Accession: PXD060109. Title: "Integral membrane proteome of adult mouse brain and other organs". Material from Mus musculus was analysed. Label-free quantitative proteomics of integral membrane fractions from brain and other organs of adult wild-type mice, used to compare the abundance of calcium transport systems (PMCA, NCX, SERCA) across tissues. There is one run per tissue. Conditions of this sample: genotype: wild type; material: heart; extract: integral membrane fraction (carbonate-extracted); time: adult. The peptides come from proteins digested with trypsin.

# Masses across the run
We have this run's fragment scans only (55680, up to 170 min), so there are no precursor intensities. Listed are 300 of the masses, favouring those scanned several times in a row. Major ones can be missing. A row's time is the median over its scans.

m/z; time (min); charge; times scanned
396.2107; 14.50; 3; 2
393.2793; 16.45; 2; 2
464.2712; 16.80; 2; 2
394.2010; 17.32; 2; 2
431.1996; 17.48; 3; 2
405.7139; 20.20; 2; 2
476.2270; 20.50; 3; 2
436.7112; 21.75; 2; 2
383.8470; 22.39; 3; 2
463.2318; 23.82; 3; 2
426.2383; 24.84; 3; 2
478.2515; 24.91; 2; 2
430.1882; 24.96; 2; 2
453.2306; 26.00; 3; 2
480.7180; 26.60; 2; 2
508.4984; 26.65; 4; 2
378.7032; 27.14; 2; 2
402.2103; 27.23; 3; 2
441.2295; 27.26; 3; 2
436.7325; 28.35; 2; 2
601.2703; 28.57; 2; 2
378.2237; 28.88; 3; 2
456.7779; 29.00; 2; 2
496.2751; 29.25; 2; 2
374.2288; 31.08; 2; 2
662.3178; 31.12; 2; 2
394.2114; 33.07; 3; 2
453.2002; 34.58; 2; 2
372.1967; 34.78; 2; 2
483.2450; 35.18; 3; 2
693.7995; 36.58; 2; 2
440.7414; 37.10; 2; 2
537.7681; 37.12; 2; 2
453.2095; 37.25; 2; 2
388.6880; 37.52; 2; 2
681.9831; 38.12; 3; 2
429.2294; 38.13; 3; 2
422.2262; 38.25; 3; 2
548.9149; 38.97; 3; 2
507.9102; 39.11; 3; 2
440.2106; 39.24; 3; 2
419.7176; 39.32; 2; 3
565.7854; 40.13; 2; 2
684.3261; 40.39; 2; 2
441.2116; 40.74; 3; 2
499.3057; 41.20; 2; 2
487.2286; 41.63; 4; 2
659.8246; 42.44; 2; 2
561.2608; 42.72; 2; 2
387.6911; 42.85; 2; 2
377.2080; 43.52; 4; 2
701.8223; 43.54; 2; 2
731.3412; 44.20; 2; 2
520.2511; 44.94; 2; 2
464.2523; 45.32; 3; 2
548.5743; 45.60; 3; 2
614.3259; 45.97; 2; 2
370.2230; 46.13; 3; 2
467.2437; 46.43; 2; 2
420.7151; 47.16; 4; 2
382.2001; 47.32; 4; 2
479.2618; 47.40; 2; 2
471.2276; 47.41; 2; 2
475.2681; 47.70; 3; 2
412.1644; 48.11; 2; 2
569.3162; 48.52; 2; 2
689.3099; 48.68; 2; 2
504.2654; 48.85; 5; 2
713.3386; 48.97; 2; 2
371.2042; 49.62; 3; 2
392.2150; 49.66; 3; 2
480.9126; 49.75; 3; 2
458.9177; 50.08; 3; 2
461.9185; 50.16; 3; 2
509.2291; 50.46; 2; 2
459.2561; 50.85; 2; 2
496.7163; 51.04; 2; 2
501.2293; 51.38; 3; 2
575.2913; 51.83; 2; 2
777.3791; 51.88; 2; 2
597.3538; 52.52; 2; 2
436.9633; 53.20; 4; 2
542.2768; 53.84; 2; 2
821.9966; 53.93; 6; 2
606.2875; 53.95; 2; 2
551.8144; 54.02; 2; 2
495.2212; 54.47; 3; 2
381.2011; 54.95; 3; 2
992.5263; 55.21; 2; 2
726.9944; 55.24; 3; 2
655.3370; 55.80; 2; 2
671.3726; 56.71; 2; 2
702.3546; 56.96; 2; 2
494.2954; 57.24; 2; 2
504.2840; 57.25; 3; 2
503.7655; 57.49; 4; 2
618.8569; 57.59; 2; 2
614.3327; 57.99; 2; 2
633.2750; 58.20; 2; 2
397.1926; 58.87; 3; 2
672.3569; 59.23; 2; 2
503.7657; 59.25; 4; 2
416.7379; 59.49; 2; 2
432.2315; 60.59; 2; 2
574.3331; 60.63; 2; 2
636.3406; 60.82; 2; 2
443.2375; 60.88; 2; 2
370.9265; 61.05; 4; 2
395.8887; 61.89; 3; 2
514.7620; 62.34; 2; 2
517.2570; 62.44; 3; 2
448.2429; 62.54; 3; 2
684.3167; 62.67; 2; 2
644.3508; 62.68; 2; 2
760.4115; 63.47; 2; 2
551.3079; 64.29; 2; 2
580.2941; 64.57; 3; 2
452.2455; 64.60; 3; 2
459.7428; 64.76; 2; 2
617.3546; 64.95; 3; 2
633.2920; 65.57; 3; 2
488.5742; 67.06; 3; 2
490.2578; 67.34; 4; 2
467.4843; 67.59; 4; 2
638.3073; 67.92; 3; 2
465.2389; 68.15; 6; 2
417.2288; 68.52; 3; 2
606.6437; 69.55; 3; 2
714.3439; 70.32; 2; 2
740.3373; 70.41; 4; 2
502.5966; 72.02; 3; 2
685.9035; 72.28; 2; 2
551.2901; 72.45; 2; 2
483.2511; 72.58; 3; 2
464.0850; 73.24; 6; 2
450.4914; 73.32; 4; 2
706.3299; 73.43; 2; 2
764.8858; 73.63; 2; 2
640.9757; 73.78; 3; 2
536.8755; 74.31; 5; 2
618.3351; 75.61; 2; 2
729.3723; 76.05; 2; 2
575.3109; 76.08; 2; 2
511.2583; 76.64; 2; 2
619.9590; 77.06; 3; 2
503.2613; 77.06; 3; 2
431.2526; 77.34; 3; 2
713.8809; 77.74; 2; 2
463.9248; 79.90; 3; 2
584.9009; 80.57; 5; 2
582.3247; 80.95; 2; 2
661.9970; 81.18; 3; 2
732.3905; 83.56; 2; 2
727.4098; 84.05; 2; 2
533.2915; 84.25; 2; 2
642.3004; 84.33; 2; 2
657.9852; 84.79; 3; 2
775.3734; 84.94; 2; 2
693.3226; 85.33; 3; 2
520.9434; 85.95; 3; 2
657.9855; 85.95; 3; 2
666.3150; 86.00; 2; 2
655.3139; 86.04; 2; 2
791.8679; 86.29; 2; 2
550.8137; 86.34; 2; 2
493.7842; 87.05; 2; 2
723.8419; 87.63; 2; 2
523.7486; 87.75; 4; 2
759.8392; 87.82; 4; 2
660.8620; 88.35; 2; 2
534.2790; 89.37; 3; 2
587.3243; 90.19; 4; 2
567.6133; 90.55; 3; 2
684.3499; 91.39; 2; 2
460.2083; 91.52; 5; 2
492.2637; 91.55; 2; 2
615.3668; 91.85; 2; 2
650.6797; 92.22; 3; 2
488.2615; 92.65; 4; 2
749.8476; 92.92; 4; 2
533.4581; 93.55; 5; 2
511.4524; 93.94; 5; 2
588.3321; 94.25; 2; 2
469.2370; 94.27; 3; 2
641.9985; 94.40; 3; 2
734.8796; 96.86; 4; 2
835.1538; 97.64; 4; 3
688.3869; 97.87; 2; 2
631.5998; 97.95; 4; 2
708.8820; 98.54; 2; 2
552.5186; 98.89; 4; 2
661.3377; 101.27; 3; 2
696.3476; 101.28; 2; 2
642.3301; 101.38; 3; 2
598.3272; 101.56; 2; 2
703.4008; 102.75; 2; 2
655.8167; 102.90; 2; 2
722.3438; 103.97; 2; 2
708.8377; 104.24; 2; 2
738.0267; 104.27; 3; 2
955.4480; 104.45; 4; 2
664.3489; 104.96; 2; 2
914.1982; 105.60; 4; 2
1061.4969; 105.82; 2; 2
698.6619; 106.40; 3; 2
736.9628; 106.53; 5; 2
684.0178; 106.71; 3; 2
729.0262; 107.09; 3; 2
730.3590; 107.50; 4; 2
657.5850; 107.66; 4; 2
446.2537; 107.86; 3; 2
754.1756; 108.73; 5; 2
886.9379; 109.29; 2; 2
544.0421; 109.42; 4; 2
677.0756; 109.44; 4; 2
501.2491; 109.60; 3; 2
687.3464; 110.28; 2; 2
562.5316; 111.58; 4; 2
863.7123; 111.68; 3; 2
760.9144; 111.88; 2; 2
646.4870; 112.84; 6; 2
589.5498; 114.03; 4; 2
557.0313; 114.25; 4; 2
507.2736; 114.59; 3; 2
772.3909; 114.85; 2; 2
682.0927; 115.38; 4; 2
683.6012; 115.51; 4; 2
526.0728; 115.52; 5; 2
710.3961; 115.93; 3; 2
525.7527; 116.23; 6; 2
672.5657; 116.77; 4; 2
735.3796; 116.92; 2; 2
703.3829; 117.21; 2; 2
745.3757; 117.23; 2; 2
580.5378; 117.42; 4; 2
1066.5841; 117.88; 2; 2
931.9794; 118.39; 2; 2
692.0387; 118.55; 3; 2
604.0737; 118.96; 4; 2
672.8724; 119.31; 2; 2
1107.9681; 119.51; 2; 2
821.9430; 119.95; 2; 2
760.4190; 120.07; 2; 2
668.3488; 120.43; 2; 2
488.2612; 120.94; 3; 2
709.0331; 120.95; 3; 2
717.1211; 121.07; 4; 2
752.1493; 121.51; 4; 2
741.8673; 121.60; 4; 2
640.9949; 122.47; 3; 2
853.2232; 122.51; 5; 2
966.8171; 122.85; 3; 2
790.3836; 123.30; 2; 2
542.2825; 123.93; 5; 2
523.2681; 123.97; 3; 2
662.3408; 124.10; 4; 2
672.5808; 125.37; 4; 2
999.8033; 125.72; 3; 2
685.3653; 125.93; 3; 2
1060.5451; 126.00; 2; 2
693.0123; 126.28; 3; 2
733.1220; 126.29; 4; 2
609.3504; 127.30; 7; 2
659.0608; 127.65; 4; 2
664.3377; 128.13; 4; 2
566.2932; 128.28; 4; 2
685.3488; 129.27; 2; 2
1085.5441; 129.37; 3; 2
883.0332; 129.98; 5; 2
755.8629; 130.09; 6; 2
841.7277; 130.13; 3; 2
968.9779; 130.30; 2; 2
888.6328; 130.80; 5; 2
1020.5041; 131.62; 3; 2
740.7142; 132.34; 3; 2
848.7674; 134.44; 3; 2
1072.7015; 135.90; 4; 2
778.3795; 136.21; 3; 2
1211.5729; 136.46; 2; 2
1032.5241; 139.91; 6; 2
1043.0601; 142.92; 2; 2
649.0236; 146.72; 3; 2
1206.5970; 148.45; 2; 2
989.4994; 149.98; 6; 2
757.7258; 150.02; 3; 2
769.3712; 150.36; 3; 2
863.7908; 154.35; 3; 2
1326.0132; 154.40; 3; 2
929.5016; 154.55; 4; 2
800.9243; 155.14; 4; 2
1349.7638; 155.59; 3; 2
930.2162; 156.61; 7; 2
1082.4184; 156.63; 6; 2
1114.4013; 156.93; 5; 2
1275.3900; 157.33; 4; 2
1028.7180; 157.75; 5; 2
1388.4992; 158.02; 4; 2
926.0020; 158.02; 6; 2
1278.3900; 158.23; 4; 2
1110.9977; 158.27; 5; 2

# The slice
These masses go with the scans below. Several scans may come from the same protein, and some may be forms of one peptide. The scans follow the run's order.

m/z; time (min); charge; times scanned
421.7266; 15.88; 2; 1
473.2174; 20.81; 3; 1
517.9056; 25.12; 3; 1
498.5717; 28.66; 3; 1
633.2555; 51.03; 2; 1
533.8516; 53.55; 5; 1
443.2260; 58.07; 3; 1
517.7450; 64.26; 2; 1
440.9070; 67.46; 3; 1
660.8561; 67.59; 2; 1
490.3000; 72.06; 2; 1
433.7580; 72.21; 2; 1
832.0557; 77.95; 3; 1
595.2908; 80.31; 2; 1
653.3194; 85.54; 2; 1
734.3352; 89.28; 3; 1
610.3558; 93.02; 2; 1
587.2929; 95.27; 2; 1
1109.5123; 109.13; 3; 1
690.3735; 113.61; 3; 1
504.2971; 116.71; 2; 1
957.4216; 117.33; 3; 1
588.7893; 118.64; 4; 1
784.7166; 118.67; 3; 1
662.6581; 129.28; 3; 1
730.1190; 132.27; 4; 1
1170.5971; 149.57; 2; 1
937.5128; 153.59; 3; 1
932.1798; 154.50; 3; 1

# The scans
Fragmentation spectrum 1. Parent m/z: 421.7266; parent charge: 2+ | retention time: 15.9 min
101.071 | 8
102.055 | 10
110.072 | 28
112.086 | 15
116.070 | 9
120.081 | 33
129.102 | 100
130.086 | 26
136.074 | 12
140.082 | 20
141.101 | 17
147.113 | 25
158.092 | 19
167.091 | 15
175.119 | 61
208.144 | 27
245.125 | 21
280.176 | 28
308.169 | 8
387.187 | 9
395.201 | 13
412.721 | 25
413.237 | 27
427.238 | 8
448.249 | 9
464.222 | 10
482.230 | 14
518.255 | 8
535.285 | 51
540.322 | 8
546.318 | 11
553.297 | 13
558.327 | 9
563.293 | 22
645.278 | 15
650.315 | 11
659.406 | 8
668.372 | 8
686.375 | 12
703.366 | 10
Explained peaks: no ion series assigned
Shortlist: not identified

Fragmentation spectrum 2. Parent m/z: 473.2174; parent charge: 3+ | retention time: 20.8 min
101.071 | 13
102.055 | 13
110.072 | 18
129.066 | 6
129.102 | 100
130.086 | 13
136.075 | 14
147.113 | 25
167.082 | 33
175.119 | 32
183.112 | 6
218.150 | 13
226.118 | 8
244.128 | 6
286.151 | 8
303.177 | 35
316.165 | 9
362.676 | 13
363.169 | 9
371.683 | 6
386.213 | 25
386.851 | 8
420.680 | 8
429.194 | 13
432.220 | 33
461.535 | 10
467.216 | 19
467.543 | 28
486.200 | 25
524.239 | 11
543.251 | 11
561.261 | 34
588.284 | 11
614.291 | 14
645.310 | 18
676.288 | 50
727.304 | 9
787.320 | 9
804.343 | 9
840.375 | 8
Explained peaks: y1 +R = 175.119; y2 +Q = 303.177; y3 +E = 432.220; y4 +E = 561.261; y5 +D = 676.288; y6 +Q = 804.343; y8^2 +DK = 524.239; y9^2 +K = 588.284; b4 = 486.200; b5 +K = 614.291; b6^2 +Q = 371.683; b7^2 +D = 429.194; y2-NH3 = 286.151; y4-H2O = 543.251; y6-NH3 = 787.320; b6-H2O^2 = 362.676; b6-NH3^2 = 363.169; b7-NH3^2 = 420.680; precursor-H2O^3 = 467.216; precursor-NH3^3 = 467.543; KD internal = 244.128; immonium Q = 101.071; immonium E = 102.055
Shortlist:
1. [Gln->pyro-Glu]-QMKDKQDEEQR (prob. 0.99)

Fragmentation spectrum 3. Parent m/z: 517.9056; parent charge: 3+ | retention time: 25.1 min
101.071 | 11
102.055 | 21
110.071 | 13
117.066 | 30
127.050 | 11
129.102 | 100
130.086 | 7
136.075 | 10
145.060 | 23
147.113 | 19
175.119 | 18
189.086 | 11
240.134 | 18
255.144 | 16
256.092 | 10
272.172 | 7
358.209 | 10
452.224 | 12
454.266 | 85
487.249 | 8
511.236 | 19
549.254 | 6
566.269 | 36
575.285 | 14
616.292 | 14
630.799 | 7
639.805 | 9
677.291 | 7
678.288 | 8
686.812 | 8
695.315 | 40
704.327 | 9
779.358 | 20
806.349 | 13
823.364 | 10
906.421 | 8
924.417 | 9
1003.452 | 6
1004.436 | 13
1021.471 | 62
Explained peaks: y1 +R = 175.119; y3 +NY = 452.224; y4 +N = 566.269; y5 +E = 695.315; y6 +Q = 823.364; y7 +T = 924.417; y8 +P = 1021.471; y8^2 = 511.236; y9^2 +K = 575.285; y10^2 +E = 639.805; y11^2 +E = 704.327; b2 +GS = 145.060; y5-H2O = 677.291; y5-NH3 = 678.288; y6-NH3 = 806.349; y8-H2O = 1003.452; y8-NH3 = 1004.436; y10-H2O^2 = 630.799; b2-H2O = 127.050; b3-H2O = 256.092; a2 = 117.066; immonium Q = 101.071; immonium E = 102.055; immonium Y = 136.075
Shortlist:
1. GSEEKPTQENNYR (prob. 0.99)

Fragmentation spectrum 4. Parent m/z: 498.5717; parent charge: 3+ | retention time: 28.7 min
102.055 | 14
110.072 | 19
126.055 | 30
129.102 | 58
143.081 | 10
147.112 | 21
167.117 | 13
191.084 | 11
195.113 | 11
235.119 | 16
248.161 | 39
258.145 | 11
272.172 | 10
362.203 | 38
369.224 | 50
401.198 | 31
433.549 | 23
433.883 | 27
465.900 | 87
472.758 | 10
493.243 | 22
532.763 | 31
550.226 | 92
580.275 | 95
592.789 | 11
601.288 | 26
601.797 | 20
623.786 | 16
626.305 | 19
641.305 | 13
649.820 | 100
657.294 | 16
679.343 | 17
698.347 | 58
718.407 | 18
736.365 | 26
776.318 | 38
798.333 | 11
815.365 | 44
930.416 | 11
Explained peaks: y1 +K = 147.112; y3 +SQ = 362.203; y4 +M = 493.243; y5 +S = 580.275; y6 +V = 679.343; y7 +G = 736.365; y11^2 = 626.305; b5 = 657.294; b7 +TG = 815.365; y1-H2O = 129.102; y2-NH3 = 258.145; b7-NH3 = 798.333; immonium E = 102.055
Shortlist:
1. NQREETGVSMSQK (prob. 0.99)

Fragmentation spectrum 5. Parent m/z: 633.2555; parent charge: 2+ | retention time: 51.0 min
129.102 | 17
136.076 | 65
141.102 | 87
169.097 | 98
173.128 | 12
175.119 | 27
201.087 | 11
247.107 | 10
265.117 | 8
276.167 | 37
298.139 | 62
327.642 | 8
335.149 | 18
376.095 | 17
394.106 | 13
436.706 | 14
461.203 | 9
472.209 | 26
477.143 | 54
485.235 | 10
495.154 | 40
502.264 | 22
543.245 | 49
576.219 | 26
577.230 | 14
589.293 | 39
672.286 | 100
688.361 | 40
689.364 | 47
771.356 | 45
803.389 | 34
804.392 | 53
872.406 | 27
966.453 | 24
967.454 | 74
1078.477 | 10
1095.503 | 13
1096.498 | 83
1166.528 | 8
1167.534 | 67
Explained peaks: y1 +R = 175.119; y2 +C[Carbamidomethyl] = 335.149; y3 +H = 472.209; y4 +A = 543.245; y5 +E = 672.286; y6 +V = 771.356; y7 +T = 872.406; y7^2 = 436.706; b3 +C[Pyro-carbamidomethyl]SY = 394.106; b4 +T = 495.154; y5-H2O^2 = 327.642; b3-H2O = 376.095; b4-H2O = 477.143; immonium Y = 136.076
Shortlist:
1. C[Pyro-carbamidomethyl]SYTVEAHC[Carbamidomethyl]R (prob. 0.70)
2. other (prob. 0.30)

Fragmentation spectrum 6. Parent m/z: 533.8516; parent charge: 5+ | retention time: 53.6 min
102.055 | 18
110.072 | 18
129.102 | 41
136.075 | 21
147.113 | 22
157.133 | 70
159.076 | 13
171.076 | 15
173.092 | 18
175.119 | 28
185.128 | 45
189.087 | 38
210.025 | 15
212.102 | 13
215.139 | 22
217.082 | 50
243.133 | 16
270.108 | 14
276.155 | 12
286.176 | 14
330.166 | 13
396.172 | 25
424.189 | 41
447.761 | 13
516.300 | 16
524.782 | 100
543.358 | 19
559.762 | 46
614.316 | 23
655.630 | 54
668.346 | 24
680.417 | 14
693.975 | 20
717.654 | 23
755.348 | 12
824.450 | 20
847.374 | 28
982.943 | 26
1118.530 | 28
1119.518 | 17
Explained peaks: y1 +K = 147.113; y2 +E = 276.155; y9 = 1118.530; y9^2 = 559.762; y16^2 = 982.943; y16^3 = 655.630; y17^3 +D = 693.975; y18^3 +A = 717.654; y19^3 +L = 755.348; b2 +LA = 185.128; y1-H2O = 129.102; a2 = 157.133; SEL internal = 330.166; immonium E = 102.055; immonium H = 110.072
Shortlist:
1. LASELADPDRPHEDPTEEEKEEK via the M+1 peak (prob. 0.90)

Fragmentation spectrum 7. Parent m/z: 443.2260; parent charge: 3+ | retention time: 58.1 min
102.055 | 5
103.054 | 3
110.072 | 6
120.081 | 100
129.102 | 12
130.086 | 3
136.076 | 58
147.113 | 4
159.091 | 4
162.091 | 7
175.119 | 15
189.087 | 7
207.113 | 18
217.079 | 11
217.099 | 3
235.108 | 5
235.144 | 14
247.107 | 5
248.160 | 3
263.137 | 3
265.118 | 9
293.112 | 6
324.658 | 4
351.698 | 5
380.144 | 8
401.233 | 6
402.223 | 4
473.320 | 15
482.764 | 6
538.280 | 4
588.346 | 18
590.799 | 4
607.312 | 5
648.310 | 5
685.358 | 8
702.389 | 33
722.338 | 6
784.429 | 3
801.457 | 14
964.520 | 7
Explained peaks: y1 +R = 175.119; y4 +GLK = 473.320; y5 +N[Deamidated] = 588.346; y6 +N = 702.389; y6^2 = 351.698; y7 +V = 801.457; y7^2 = 401.233; y8 +Y = 964.520; y8^2 = 482.764; y10^2 +SE = 590.799; b2 +FS = 235.108; y6-NH3 = 685.358; y7-NH3 = 784.429; y9-H2O^2 = 538.280; b2-H2O = 217.099; a2 = 207.113; YV-CO internal = 235.144; YV internal = 263.137; EY-CO internal = 265.118; EY internal = 293.112; SEY internal = 380.144; immonium E = 102.055; immonium F = 120.081; immonium Y = 136.076
Shortlist:
1. FSEYVNN[Deamidated]GLKR (prob. 0.99)

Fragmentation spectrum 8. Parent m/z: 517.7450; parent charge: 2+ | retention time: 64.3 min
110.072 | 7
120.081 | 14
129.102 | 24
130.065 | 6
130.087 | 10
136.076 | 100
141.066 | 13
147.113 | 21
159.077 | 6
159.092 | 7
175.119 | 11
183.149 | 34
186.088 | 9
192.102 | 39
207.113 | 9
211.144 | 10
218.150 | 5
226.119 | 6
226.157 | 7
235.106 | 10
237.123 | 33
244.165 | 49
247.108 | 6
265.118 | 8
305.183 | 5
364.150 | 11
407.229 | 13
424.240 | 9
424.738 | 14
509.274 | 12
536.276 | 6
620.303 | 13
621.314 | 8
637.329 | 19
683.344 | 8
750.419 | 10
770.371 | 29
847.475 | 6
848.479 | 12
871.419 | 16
Explained peaks: y1 +K = 147.113; y2 +P = 244.165; y3 +Y = 407.229; y4 +E = 536.276; y5 +F = 683.344; y6 +S = 770.371; y7 +T = 871.419; b2 +YT = 265.118; y1-H2O = 129.102; y1-NH3 = 130.087; y2-H2O = 226.157; b2-H2O = 247.108; a2 = 237.123; SF-CO internal = 207.113; SF internal = 235.106; SFE internal = 364.150; immonium F = 120.081; immonium Y = 136.076
Shortlist:
1. YTSFEYPK (prob. 0.99)
Probably mixed in: ANPIQGFSAK, 2+, precursor 516.78. Ions: b2 = 186.088; y2 = 218.150; y3 = 305.183; y5 = 509.274; y6 = 637.329; y7 = 750.419

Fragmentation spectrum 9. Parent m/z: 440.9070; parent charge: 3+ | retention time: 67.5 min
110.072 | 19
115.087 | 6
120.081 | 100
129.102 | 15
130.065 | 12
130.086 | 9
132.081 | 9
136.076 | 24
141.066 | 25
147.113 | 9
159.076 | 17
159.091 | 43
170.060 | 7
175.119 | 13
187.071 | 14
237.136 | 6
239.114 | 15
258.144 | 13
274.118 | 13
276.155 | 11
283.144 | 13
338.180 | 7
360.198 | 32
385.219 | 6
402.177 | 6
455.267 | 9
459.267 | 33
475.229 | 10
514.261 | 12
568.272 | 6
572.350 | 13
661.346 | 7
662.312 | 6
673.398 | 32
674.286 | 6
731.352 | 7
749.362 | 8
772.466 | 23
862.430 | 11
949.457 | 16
Explained peaks: y1 +R = 175.119; y3 +GQ = 360.198; y4 +V = 459.267; y5 +I = 572.350; y6 +T = 673.398; y7 +V = 772.466; y8^2 +H = 455.267; b6 = 749.362; b6-H2O = 731.352; a2 = 283.144; HV internal = 237.136; TH internal = 239.114; THV internal = 338.180; YTH internal = 402.177; immonium H = 110.072; immonium F = 120.081; immonium Y = 136.076
Shortlist:
1. FYTHVTIVGQR (prob. 0.99)

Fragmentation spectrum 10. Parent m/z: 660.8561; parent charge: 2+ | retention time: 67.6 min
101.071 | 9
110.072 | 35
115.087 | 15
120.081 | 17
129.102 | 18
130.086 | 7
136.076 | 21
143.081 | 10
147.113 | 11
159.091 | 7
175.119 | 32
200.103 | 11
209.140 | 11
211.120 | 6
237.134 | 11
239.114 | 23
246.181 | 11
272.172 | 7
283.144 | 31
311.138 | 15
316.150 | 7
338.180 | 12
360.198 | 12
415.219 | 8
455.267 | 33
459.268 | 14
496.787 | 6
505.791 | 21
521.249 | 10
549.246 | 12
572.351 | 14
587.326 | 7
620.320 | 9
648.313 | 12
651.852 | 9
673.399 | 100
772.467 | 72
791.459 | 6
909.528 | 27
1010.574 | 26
The same neutral mass as scan 9, in a different charge state and at about the same time. Recurring here: scan 9's y1, y3, y4, y5, y6, y7 and y8^2.
Explained peaks: y1 +R = 175.119; y3 +GQ = 360.198; y4 +V = 459.268; y5 +I = 572.351; y6 +T = 673.399; y7 +V = 772.467; y8 +H = 909.528; y8^2 = 455.267; y9 +T = 1010.574; y9^2 = 505.791; y10^2 +Y = 587.326; b2 +FY = 311.138; b4 +TH = 549.246; b5 +V = 648.313; y9-H2O^2 = 496.787; a2 = 283.144; a4 = 521.249; a5 = 620.320; precursor-H2O^2 = 651.852; HV-CO internal = 209.140; TH-CO internal = 211.120; HV internal = 237.134; TH internal = 239.114; THV internal = 338.180; immonium Q = 101.071; immonium H = 110.072; immonium F = 120.081; immonium Y = 136.076
Shortlist:
1. FYTHVTIVGQR (prob. 0.99)

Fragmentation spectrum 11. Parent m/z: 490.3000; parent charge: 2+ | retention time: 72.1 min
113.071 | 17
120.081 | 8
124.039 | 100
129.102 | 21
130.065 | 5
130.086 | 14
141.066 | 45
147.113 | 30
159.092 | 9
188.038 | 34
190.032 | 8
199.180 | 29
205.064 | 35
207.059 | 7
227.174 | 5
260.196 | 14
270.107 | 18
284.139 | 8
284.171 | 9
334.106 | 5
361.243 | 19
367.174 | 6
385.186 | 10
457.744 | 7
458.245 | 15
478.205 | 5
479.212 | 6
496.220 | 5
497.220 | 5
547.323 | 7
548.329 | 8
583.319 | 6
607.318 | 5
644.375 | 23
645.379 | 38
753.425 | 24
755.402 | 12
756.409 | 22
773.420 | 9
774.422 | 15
Explained peaks: y1 +K = 147.113; y2 +H = 284.171; y5 +ALD = 583.319; y7 +GL = 753.425; b2 +LI = 227.174; y1-H2O = 129.102; y1-NH3 = 130.086; a2 = 199.180
Shortlist:
1. LIGLALDHK (prob. 0.99)
Probably mixed in: GM[Oxidation]EPWTLK, 2+, precursor 489.24. Ions: b2 = 205.064; y2 = 260.196; b3 = 334.106; y3 = 361.243; y4 = 547.323; y5 = 644.375; y6 = 773.420

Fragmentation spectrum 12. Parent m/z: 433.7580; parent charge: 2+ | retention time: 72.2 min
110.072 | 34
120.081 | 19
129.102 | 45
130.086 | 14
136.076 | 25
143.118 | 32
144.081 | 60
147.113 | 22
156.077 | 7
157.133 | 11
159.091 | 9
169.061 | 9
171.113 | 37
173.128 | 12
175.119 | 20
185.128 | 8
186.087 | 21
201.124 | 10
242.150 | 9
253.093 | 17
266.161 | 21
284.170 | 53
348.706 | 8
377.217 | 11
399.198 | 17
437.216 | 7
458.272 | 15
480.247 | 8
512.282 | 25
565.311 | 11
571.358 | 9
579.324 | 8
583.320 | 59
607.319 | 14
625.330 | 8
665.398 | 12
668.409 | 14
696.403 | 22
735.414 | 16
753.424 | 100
Against scan 11, this peptide measures about 113.08 Da lighter. The peaks in common include scan 11's y1, y2, y5 and y7.
Explained peaks: y1 +K = 147.113; y2 +H = 284.170; y3 +D = 399.198; y4 +L = 512.282; y5 +A = 583.320; y6 +L = 696.403; y6^2 = 348.706; y7 +G = 753.424; y7^2 = 377.217; b2 +IG = 171.113; y1-H2O = 129.102; y1-NH3 = 130.086; y2-H2O = 266.161; y5-H2O = 565.311; y7-H2O = 735.414; a2 = 143.118; LA-CO internal = 157.133; LA internal = 185.128; GLA internal = 242.150; DH internal = 253.093; ALDH internal = 437.216; immonium H = 110.072
Shortlist:
1. IGLALDHK (prob. 0.99)

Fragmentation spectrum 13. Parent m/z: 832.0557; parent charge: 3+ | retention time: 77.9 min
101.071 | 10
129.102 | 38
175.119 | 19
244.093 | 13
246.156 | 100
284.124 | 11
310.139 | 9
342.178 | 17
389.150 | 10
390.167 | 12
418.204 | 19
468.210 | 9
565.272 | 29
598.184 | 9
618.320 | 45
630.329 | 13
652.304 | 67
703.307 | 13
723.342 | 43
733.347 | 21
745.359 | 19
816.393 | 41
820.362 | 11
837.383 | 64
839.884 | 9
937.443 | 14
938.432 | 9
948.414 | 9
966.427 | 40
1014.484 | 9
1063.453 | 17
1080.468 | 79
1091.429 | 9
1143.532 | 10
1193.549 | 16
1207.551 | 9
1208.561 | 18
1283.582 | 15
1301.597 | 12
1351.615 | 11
Explained peaks: no ion series assigned
Shortlist: unknown

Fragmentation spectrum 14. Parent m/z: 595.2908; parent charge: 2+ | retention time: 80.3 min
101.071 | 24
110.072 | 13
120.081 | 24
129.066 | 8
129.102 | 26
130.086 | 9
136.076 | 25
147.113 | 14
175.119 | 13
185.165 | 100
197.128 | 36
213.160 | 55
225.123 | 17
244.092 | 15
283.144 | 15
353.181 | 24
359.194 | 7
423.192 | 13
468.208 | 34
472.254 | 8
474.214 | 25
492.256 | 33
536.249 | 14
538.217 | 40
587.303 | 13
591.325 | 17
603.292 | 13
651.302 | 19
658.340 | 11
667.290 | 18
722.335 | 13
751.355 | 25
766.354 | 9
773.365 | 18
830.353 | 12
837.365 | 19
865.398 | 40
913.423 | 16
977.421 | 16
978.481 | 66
Explained peaks: y1 +K = 147.113; y5 = 536.249; y6 +M = 667.290; y7 +Y = 830.353; y8 +F = 977.421; b2 +VI = 213.160; y1-H2O = 129.102; y1-NH3 = 130.086; y5-CH4SO = 472.254; y6-CH4SO = 603.292; y7-CH4SO = 766.354; y8-CH4SO = 913.423; a2 = 185.165; immonium F = 120.081; immonium Y = 136.076
Shortlist:
1. VIFYMGAM[Oxidation]NK (prob. 0.95)

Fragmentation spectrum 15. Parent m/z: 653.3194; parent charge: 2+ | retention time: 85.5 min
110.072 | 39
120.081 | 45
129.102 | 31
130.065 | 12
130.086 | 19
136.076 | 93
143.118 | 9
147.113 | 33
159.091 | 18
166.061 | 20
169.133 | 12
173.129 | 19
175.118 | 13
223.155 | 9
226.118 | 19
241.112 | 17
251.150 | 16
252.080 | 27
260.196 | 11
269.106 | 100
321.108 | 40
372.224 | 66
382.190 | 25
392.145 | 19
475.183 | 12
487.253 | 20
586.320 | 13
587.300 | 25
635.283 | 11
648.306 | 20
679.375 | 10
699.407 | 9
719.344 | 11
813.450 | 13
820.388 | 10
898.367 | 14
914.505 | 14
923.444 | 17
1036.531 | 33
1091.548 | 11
Explained peaks: y1 +K = 147.113; y3 +PQ = 372.224; y4 +D = 487.253; y5 +V = 586.320; y6 +L = 699.407; y7 +N = 813.450; y8 +T = 914.505; b2 +[Formyl]-EY = 321.108; b3 +A = 392.145; y1-H2O = 129.102; y1-NH3 = 130.086; b4-H2O = 475.183; immonium Y = 136.076
Shortlist:
1. [Formyl]-EYATNLVDPQK (prob. 0.90)

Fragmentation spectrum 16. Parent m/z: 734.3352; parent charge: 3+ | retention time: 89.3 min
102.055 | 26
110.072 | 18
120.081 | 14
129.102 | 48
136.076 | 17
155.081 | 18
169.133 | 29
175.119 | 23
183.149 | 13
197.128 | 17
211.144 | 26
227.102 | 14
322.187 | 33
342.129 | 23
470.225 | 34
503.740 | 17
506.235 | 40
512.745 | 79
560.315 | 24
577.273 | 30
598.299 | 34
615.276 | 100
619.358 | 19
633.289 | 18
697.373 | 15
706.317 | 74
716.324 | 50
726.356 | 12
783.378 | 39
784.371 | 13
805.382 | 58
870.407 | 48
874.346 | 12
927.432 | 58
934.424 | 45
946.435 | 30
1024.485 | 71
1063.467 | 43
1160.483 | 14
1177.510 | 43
Explained peaks: y1 +R = 175.119; y2 +F = 322.187; y4 +FE = 598.299; y5 +Q = 726.356; y6 +G = 783.378; y7 +S = 870.407; y8 +G = 927.432; y9 +P = 1024.485; y9^2 = 512.745; b5 = 506.235; b6 +A = 577.273; b7 +E = 706.317; b8 +V = 805.382; b9 +E = 934.424; b10 +E = 1063.467; b11 +N = 1177.510; y9-H2O^2 = 503.740; b11-NH3 = 1160.483; PG internal = 155.081; immonium E = 102.055; immonium H = 110.072; immonium F = 120.081
Shortlist:
1. [Gln->pyro-Glu]-QGTVHAEVEENPGSGQFEFR (prob. 0.99)

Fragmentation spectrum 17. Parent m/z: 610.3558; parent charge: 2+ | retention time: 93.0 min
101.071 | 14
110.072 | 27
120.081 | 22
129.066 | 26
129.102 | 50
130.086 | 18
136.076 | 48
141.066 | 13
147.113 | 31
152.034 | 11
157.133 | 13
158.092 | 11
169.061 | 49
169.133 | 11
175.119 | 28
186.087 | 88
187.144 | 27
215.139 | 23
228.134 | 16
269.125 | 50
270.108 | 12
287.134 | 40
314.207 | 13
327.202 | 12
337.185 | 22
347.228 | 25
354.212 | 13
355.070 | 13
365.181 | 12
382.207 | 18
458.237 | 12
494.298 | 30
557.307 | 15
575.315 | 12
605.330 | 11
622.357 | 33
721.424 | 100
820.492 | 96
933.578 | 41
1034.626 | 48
Explained peaks: y1 +K = 147.113; y3 +TV = 347.228; y4 +F = 494.298; y5 +Q = 622.357; y6 +V = 721.424; y7 +V = 820.492; y8 +L = 933.578; y9 +T = 1034.626; b2 +GQ = 186.087; b3 +T = 287.134; y1-H2O = 129.102; y1-NH3 = 130.086; y5-NH3 = 605.330; b2-NH3 = 169.061; b3-H2O = 269.125; b3-NH3 = 270.108; b4-H2O = 382.207; a2 = 158.092; TL-CO internal = 187.144; TL internal = 215.139; VQ internal = 228.134; TLV internal = 314.207; VVQ internal = 327.202; immonium Q = 101.071; immonium F = 120.081
Shortlist:
1. GQTLVVQFTVK (prob. 0.99)

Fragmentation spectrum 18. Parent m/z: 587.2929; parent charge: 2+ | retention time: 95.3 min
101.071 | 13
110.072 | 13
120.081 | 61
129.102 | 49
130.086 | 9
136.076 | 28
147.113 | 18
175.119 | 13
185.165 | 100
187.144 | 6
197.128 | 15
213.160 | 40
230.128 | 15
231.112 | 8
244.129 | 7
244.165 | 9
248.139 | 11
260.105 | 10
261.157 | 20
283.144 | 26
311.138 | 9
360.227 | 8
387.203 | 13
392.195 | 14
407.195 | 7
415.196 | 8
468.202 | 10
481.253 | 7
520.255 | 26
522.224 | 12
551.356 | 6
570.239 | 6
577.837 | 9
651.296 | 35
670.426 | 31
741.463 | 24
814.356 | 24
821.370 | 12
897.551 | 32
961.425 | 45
Compared with scan 14, this peptide measures about 16.00 Da lighter. Shared peaks include scan 14's b2 and y1. Shifted by that mass: that scan's y5 to 520.255, y6 to 651.296, y7 to 814.356, y8 to 961.425.
Explained peaks: y1 +K = 147.113; y2 +N = 261.157; y3 +M = 392.195; y5 +GA = 520.255; y6 +M = 651.296; y7 +Y = 814.356; y8 +F = 961.425; b2 +VI = 213.160; b3 +F = 360.227; y1-H2O = 129.102; y1-NH3 = 130.086; y2-NH3 = 244.129; a2 = 185.165; MGA internal = 260.105; FY-CO internal = 283.144; FY internal = 311.138; immonium F = 120.081; immonium Y = 136.076
Shortlist:
1. VIFYMGAMNK (prob. 0.99)

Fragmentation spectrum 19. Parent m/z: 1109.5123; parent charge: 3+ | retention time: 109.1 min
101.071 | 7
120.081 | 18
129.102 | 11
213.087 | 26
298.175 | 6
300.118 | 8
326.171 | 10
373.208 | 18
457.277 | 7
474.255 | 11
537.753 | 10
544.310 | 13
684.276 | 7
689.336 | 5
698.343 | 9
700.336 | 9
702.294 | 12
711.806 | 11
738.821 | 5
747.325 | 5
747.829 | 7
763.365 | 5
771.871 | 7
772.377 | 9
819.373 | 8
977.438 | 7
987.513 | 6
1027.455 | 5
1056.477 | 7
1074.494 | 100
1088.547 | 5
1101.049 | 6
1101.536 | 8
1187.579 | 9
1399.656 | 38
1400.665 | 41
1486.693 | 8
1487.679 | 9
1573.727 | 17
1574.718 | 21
Explained peaks: y3 +PEK = 373.208; y4 +T = 474.255; y7 +SEE = 819.373; y9 +GT = 977.438; y10 +P = 1074.494; y10^2 = 537.753; y11 +I = 1187.579; y13 +PD = 1399.656; y13^2 = 700.336; y14 +S = 1486.693; y15 +S = 1573.727; b4 = 457.277; b5 +S = 544.310; b13^2 = 711.806; b14^2 +A = 747.325; y1-H2O = 129.102; y10-H2O = 1056.477; b14-H3PO4^2 = 698.343; b14-NH3^2 = 738.821; b15-H3PO4^2 = 771.871; PD internal = 213.087; SPD internal = 300.118; PDI internal = 326.171; immonium Q = 101.071; immonium F = 120.081; b14^2 13C = 747.829; b15-H3PO4^2 13C = 772.377; y13 13C = 1400.665; y15 13C = 1574.718
Shortlist:
1. LSQKSPS[Phospho]LEEGADAFISSPDIPGTSEETPEK (prob. 0.60)
2. LSQKS[Phospho]PSLEEGADAFISSPDIPGTSEETPEK (prob. 0.05)
3. other (prob. 0.35)
Too few site-determining ions to place the modification firmly.

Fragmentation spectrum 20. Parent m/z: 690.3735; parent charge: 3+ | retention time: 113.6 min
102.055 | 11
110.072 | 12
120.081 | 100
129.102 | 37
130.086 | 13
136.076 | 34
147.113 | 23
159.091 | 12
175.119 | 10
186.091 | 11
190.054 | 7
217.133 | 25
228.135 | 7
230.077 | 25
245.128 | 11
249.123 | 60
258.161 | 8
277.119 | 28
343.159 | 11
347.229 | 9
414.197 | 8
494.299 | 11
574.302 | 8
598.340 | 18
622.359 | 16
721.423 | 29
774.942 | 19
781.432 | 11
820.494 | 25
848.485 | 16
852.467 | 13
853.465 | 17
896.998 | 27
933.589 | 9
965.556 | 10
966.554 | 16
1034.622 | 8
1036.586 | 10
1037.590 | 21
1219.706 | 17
Relative to scan 17, this peptide measures about 849.40 Da heavier. Shared peaks include that scan's y1, y3, y4, y5, y6, y7, y8 and y9.
Explained peaks: y1 +K = 147.113; y3 +TV = 347.229; y4 +F = 494.299; y5 +Q = 622.359; y6 +V = 721.423; y7 +V = 820.494; y8 +L = 933.589; y9 +T = 1034.622; y11 +GQ = 1219.706; y14^2 +SNK = 774.942; y15^2 +F = 848.485; y16^2 +P = 896.998; y16^3 = 598.340; b2 +FE = 277.119; y1-H2O = 129.102; y1-NH3 = 130.086; a2 = 249.123; PF-CO internal = 217.133; VQ internal = 228.135; PF internal = 245.128; PFSNK internal = 574.302; immonium E = 102.055; immonium F = 120.081
Shortlist:
1. FEPFSNKGQTLVVQFTVK (prob. 0.99)

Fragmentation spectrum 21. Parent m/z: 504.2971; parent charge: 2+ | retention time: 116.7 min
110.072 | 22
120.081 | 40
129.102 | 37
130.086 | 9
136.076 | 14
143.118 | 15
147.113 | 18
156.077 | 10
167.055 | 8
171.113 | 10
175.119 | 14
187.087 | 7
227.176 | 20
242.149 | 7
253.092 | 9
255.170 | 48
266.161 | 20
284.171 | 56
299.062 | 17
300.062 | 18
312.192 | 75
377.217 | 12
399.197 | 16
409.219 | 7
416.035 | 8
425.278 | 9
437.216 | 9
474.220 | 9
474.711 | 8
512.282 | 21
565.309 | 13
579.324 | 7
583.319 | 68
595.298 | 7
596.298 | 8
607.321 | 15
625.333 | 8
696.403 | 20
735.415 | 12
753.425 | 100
Compared with scan 11, the neutral mass is about 27.99 Da heavier. Recurring here: that scan's y1, y2, y5 and y7. Moved by the same mass: scan 11's b2 to 255.170.
Explained peaks: y1 +K = 147.113; y2 +H = 284.171; y3 +D = 399.197; y4 +L = 512.282; y5 +A = 583.319; y6 +L = 696.403; y7 +G = 753.425; y7^2 = 377.217; b2 +[Formyl]-LI = 255.170; b3 +G = 312.192; b4 +L = 425.278; y1-H2O = 129.102; y1-NH3 = 130.086; y2-H2O = 266.161; y5-H2O = 565.309; y7-H2O = 735.415; a2 = 227.176; IG-CO internal = 143.118; IG internal = 171.113; GLA internal = 242.149; DH internal = 253.092; ALDH internal = 437.216; immonium H = 110.072
Shortlist:
1. [Formyl]-LIGLALDHK (prob. 0.90)

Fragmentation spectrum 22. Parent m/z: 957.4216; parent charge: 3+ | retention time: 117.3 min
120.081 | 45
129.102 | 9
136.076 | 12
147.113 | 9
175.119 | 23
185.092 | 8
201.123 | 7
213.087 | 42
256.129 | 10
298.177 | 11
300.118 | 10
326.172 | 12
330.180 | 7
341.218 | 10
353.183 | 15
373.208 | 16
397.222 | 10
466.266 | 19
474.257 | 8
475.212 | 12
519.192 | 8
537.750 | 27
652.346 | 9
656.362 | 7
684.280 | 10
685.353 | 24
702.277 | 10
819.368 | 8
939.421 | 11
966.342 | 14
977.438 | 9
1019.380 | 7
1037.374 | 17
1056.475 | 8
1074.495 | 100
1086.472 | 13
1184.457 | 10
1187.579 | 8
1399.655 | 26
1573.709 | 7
Explained peaks: y1 +K = 147.113; y3 +PE = 373.208; y4 +T = 474.257; y7 +SEE = 819.368; y9 +GT = 977.438; y10 +P = 1074.495; y10^2 = 537.750; y11 +I = 1187.579; y13 +PD = 1399.655; y15 +SS = 1573.709; b2 +SP = 185.092; b9 = 966.342; b10 +A = 1037.374; b11 +F = 1184.457; y1-H2O = 129.102; y10-H2O = 1056.475; b10-H2O = 1019.380; b11-H3PO4 = 1086.472; IS internal = 201.123; PD internal = 213.087; PGT internal = 256.129; SPD internal = 300.118; PDI internal = 326.172; immonium F = 120.081
Shortlist:
1. SPS[Phospho]LEEGADAFISSPDIPGTSEETPEK (prob. 0.60)
2. S[Phospho]PSLEEGADAFISSPDIPGTSEETPEK (prob. 0.35)
Too few site-determining ions to place the modification firmly.

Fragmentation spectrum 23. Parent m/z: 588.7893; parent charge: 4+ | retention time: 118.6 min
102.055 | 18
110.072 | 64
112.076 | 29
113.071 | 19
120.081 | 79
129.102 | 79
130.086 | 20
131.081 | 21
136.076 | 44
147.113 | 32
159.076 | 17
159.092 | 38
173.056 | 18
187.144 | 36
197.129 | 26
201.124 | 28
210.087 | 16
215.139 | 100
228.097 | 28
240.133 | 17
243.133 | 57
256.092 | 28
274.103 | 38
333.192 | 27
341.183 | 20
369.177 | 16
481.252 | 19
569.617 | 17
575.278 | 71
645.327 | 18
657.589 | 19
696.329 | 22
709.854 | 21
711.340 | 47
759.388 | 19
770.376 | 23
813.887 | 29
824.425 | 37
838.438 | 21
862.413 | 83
Explained peaks: y1 +K = 147.113; y2 +W = 333.192; y7 = 838.438; y12^2 = 770.376; y13^2 +S = 813.887; y14^2 +P = 862.413; y14^3 = 575.278; b2 +DG = 173.056; b3 +T = 274.103; y1-H2O = 129.102; y1-NH3 = 130.086; b3-H2O = 256.092; b4-H2O = 369.177; GT-CO internal = 131.081; GT internal = 159.076; TI-CO internal = 187.144; TI-H2O internal = 197.129; SL internal = 201.124; TI internal = 215.139; IE internal = 243.133; immonium E = 102.055; immonium H = 110.072; immonium F = 120.081; immonium W = 159.092
Shortlist:
1. DGTIEIPSC[Carbamidomethyl]FKEHSSLAFWK (prob. 0.90)

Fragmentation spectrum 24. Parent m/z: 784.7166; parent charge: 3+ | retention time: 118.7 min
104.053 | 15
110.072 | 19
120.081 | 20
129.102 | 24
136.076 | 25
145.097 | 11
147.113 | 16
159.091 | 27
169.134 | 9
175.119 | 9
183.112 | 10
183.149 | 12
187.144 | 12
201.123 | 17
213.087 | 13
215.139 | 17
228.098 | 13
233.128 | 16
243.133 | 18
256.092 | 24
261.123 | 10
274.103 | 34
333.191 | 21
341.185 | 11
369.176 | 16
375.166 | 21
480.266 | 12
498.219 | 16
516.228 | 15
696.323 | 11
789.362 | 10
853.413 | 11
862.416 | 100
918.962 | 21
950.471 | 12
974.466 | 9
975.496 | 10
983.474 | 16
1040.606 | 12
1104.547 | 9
The same neutral mass as scan 23, at another charge and at about the same time. The peaks in common include scan 23's b3, y1, y2 and y14^2.
Explained peaks: y1 +K = 147.113; y2 +W = 333.191; y3 +F = 480.266; y8 = 975.496; y9 +E = 1104.547; y14^2 = 862.416; y15^2 +I = 918.962; y16^2 +E = 983.474; b3 +DGT = 274.103; b5 +IE = 516.228; y1-H2O = 129.102; y14-H2O^2 = 853.413; y16-H2O^2 = 974.466; b3-H2O = 256.092; b4-H2O = 369.176; b5-H2O = 498.219; SL-H2O internal = 183.112; TI-CO internal = 187.144; SL internal = 201.123; TI internal = 215.139; IE internal = 243.133; immonium H = 110.072; immonium F = 120.081; immonium W = 159.091
Shortlist:
1. DGTIEIPSC[Carbamidomethyl]FKEHSSLAFWK (prob. 0.90)

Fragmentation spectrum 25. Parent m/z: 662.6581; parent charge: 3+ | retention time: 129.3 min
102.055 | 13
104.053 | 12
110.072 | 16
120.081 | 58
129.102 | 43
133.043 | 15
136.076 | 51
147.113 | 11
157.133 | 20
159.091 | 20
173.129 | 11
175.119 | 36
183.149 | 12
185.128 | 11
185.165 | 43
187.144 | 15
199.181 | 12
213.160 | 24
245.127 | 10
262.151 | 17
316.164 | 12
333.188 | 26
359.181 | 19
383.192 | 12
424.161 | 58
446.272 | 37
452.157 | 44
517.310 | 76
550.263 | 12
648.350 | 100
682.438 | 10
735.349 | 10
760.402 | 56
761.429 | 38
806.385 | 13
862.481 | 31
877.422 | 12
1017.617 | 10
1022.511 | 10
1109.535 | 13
Explained peaks: y1 +R = 175.119; y2 +S = 262.151; y3 +A = 333.188; y4 +L = 446.272; y5 +A = 517.310; y6 +M = 648.350; y7 +L = 761.429; y8 +T = 862.481; y9 +C[Carbamidomethyl] = 1022.511; y10 +S = 1109.535; b2 +LV = 213.160; b7 = 735.349; b8 +A = 806.385; b9 +A = 877.422; y2-NH3 = 245.127; y3-NH3 = 316.164; a2 = 185.165; AL-CO internal = 157.133; AL internal = 185.128; immonium M = 104.053; immonium F = 120.081; immonium C(cam) = 133.043
Shortlist:
1. LVGSAC[Carbamidomethyl]FAASC[Carbamidomethyl]TLMALASR (prob. 0.99)

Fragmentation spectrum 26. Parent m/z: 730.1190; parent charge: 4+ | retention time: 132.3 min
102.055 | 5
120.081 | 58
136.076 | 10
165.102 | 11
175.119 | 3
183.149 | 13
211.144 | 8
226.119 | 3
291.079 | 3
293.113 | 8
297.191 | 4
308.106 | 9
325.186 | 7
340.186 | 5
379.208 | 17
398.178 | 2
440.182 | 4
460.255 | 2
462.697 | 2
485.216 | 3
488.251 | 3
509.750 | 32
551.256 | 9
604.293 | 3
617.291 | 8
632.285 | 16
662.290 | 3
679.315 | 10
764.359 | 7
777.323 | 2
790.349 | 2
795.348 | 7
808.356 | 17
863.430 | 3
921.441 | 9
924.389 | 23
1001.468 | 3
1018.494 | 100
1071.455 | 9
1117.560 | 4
Explained peaks: y1 +R = 175.119; b8 = 1018.494; b8^2 = 509.750; b9 +V = 1117.560; b8-NH3 = 1001.468; PL-CO internal = 183.149; PL internal = 211.144; immonium E = 102.055; immonium F = 120.081; immonium Y = 136.076
Shortlist:
1. TLFRSYYSVQTAEWQAHPLYGSRR via the M+1 peak (prob. 0.30)
2. other (prob. 0.70)

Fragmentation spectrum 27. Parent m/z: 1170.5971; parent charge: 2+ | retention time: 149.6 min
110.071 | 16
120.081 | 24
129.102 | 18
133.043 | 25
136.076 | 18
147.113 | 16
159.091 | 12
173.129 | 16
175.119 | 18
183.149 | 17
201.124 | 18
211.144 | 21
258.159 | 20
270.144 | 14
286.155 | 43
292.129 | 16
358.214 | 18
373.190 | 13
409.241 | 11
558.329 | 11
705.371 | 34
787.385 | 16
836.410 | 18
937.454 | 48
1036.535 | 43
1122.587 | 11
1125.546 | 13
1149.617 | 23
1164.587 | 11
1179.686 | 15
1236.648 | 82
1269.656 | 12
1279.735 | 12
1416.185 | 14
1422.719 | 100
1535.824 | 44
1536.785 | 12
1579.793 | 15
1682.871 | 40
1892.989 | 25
Explained peaks: y1 +R = 175.119; y6 = 705.371; y7 +M = 836.410; y8 +T = 937.454; y9 +V = 1036.535; y10 +L = 1149.617; y11 +S = 1236.648; y12 +W = 1422.719; y13 +L = 1535.824; y14 +F = 1682.871; y16 +PI = 1892.989; b2 +SL = 201.124; b7-H2O = 787.385; a2 = 173.129; PI-CO internal = 183.149; PI internal = 211.144; PIF internal = 358.214; immonium F = 120.081; immonium C(cam) = 133.043; immonium W = 159.091
Shortlist:
1. SLC[Carbamidomethyl]SPIFLWSLVTMGMTQLR (prob. 0.99)

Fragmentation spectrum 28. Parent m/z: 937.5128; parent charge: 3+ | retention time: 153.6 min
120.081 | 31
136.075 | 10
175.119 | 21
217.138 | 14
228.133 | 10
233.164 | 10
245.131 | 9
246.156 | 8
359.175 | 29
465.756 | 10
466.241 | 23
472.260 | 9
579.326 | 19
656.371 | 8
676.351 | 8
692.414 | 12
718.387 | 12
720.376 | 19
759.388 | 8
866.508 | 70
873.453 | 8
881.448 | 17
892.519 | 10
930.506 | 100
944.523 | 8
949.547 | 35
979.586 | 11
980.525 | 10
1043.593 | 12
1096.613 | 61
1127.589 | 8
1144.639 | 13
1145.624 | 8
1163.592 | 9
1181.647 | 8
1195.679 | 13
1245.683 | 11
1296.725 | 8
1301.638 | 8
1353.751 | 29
Explained peaks: y1 +R = 175.119; y6 = 720.376; y8 +PL = 930.506; y8^2 = 465.756; y9 +L = 1043.593; y10 +T = 1144.639; y11 +T = 1245.683; b2 +ML = 245.131; b3 +N = 359.175; b4 +L = 472.260; b6 +GF = 676.351; y6-CH4SO = 656.371; y8-CH4SO = 866.508; b7-H2O = 759.388; b8-NH3 = 873.453; b11-H2O = 1163.592; a2 = 217.138; LN internal = 228.133; immonium F = 120.081
Shortlist:
1. MLNLGFTIGSFLLSATTLPLGILM[Oxidation]DR (prob. 0.40)
2. other (prob. 0.60)

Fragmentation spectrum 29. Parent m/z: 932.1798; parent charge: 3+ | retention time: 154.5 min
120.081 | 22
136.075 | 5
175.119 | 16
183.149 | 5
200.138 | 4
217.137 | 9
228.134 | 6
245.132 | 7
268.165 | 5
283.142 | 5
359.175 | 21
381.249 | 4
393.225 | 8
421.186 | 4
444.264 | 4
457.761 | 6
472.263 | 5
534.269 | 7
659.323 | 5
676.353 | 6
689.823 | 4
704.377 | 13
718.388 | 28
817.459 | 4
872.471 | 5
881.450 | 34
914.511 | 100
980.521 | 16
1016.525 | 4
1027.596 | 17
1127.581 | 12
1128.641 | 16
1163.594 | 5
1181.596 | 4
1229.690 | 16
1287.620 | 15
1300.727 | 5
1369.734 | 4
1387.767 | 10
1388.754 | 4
Explained peaks: y1 +R = 175.119; y3 +MD = 421.186; y4 +L = 534.269; y6 +GI = 704.377; y7 +L = 817.459; y8 +P = 914.511; y8^2 = 457.761; y9 +L = 1027.596; y10 +T = 1128.641; y11 +T = 1229.690; y12 +A = 1300.727; y13 +S = 1387.767; b2 +ML = 245.132; b3 +N = 359.175; b4 +L = 472.263; b6 +GF = 676.353; b11 = 1181.596; b6-NH3 = 659.323; b8-H2O = 872.471; b10-H2O = 1016.525; b11-H2O = 1163.594; a2 = 217.137; a4 = 444.264; LN-CO internal = 200.138; LN internal = 228.134; PLG internal = 268.165; LPLG internal = 381.249; immonium F = 120.081
Shortlist:
1. MLNLGFTIGSFLLSATTLPLGILMDR (prob. 0.99)
Probably mixed in: YFAGNLASGGAAGATSLC[Carbamidomethyl]FVYPLDFAR, 3+, precursor 932.79. Ions: y3 = 393.225; y6 = 718.388; y7 = 881.450; y8 = 980.521; y9 = 1127.581; y10 = 1287.620

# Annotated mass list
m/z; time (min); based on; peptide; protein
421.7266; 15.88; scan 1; not assigned; -
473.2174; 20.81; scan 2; [Gln->pyro-Glu]-QMKDKQDEEQR; Calr
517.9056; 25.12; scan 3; GSEEKPTQENNYR; Slc20a2
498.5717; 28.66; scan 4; NQREETGVSMSQK; Timm21
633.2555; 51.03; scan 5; C[Pyro-carbamidomethyl]SYTVEAHC[Carbamidomethyl]R (uncertain); Apoh, if the peptide is right
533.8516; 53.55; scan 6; LASELADPDRPHEDPTEEEKEEK via the M+1 peak; Slc20a2
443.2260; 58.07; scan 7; FSEYVNN[Deamidated]GLKR; Timm21
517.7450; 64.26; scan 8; YTSFEYPK; Apoh
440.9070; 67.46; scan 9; FYTHVTIVGQR; Slc43a1
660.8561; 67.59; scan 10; FYTHVTIVGQR; Slc43a1
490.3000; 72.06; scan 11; LIGLALDHK; Slc43a1
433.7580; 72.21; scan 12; IGLALDHK; Slc43a1
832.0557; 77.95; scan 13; not assigned; -
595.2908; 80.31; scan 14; VIFYMGAM[Oxidation]NK; Slc43a1
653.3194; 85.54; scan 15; [Formyl]-EYATNLVDPQK; Slc43a1
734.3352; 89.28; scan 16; [Gln->pyro-Glu]-QGTVHAEVEENPGSGQFEFR; Timm21
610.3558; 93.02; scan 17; GQTLVVQFTVK; Calr
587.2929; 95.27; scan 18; VIFYMGAMNK; Slc43a1
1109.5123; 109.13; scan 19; LSQKSPS[Phospho]LEEGADAFISSPDIPGTSEETPEK (uncertain); Slc43a1, if the peptide is right
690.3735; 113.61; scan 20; FEPFSNKGQTLVVQFTVK; Calr
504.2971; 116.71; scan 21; [Formyl]-LIGLALDHK; Slc43a1
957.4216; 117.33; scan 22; SPS[Phospho]LEEGADAFISSPDIPGTSEETPEK (site uncertain); Slc43a1
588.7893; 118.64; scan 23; DGTIEIPSC[Carbamidomethyl]FKEHSSLAFWK; Apoh
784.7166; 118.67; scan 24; DGTIEIPSC[Carbamidomethyl]FKEHSSLAFWK; Apoh
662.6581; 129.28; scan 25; LVGSAC[Carbamidomethyl]FAASC[Carbamidomethyl]TLMALASR; Slc43a1
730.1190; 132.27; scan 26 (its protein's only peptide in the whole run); TLFRSYYSVQTAEWQAHPLYGSRR via the M+1 peak (only a guess); Pcyox1l, if the peptide is right (rests on one peptide)
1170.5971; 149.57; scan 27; SLC[Carbamidomethyl]SPIFLWSLVTMGMTQLR; Slc43a1
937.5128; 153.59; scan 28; MLNLGFTIGSFLLSATTLPLGILM[Oxidation]DR (only a guess); Slc43a1, if the peptide is right
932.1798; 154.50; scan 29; MLNLGFTIGSFLLSATTLPLGILMDR; Slc43a1

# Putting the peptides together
- Scans 2, 17 and 20: 3 peptides of Calreticulin (Calr, P14211). These scans cover residues 81-98 and 356-366 of its 416 residues.
- Scans 3 and 6: 2 peptides of Sodium-dependent phosphate transporter 2 (Slc20a2, Q80UP8). These scans cover residues 366-378 and 457-479 of its 656 residues.
- Scans 4, 7 and 16: 3 peptides of Mitochondrial import inner membrane translocase subunit Tim21 (Timm21, Q8CCM6). These scans cover residues 86-98, 178-188 and 203-222 of its 244 residues.
- Scans 8, 23 and 24: 2 peptides of Beta-2-glycoprotein 1 (Apoh, Q01339). These scans cover residues 97-104 and 317-336 of its 345 residues. Scan 5 may belong here too.
- Scans 9, 10, 11, 12, 14, 15, 18, 21, 22, 25, 27 and 29: 9 peptides of Large neutral amino acids transporter small subunit 3 (Slc43a1, Q8BSM7). These scans cover residues 75-100, 108-126, 236-244, 250-260, 265-291, 298-327 and 545-555 of its 564 residues. Scans 19 and 28 may belong here too.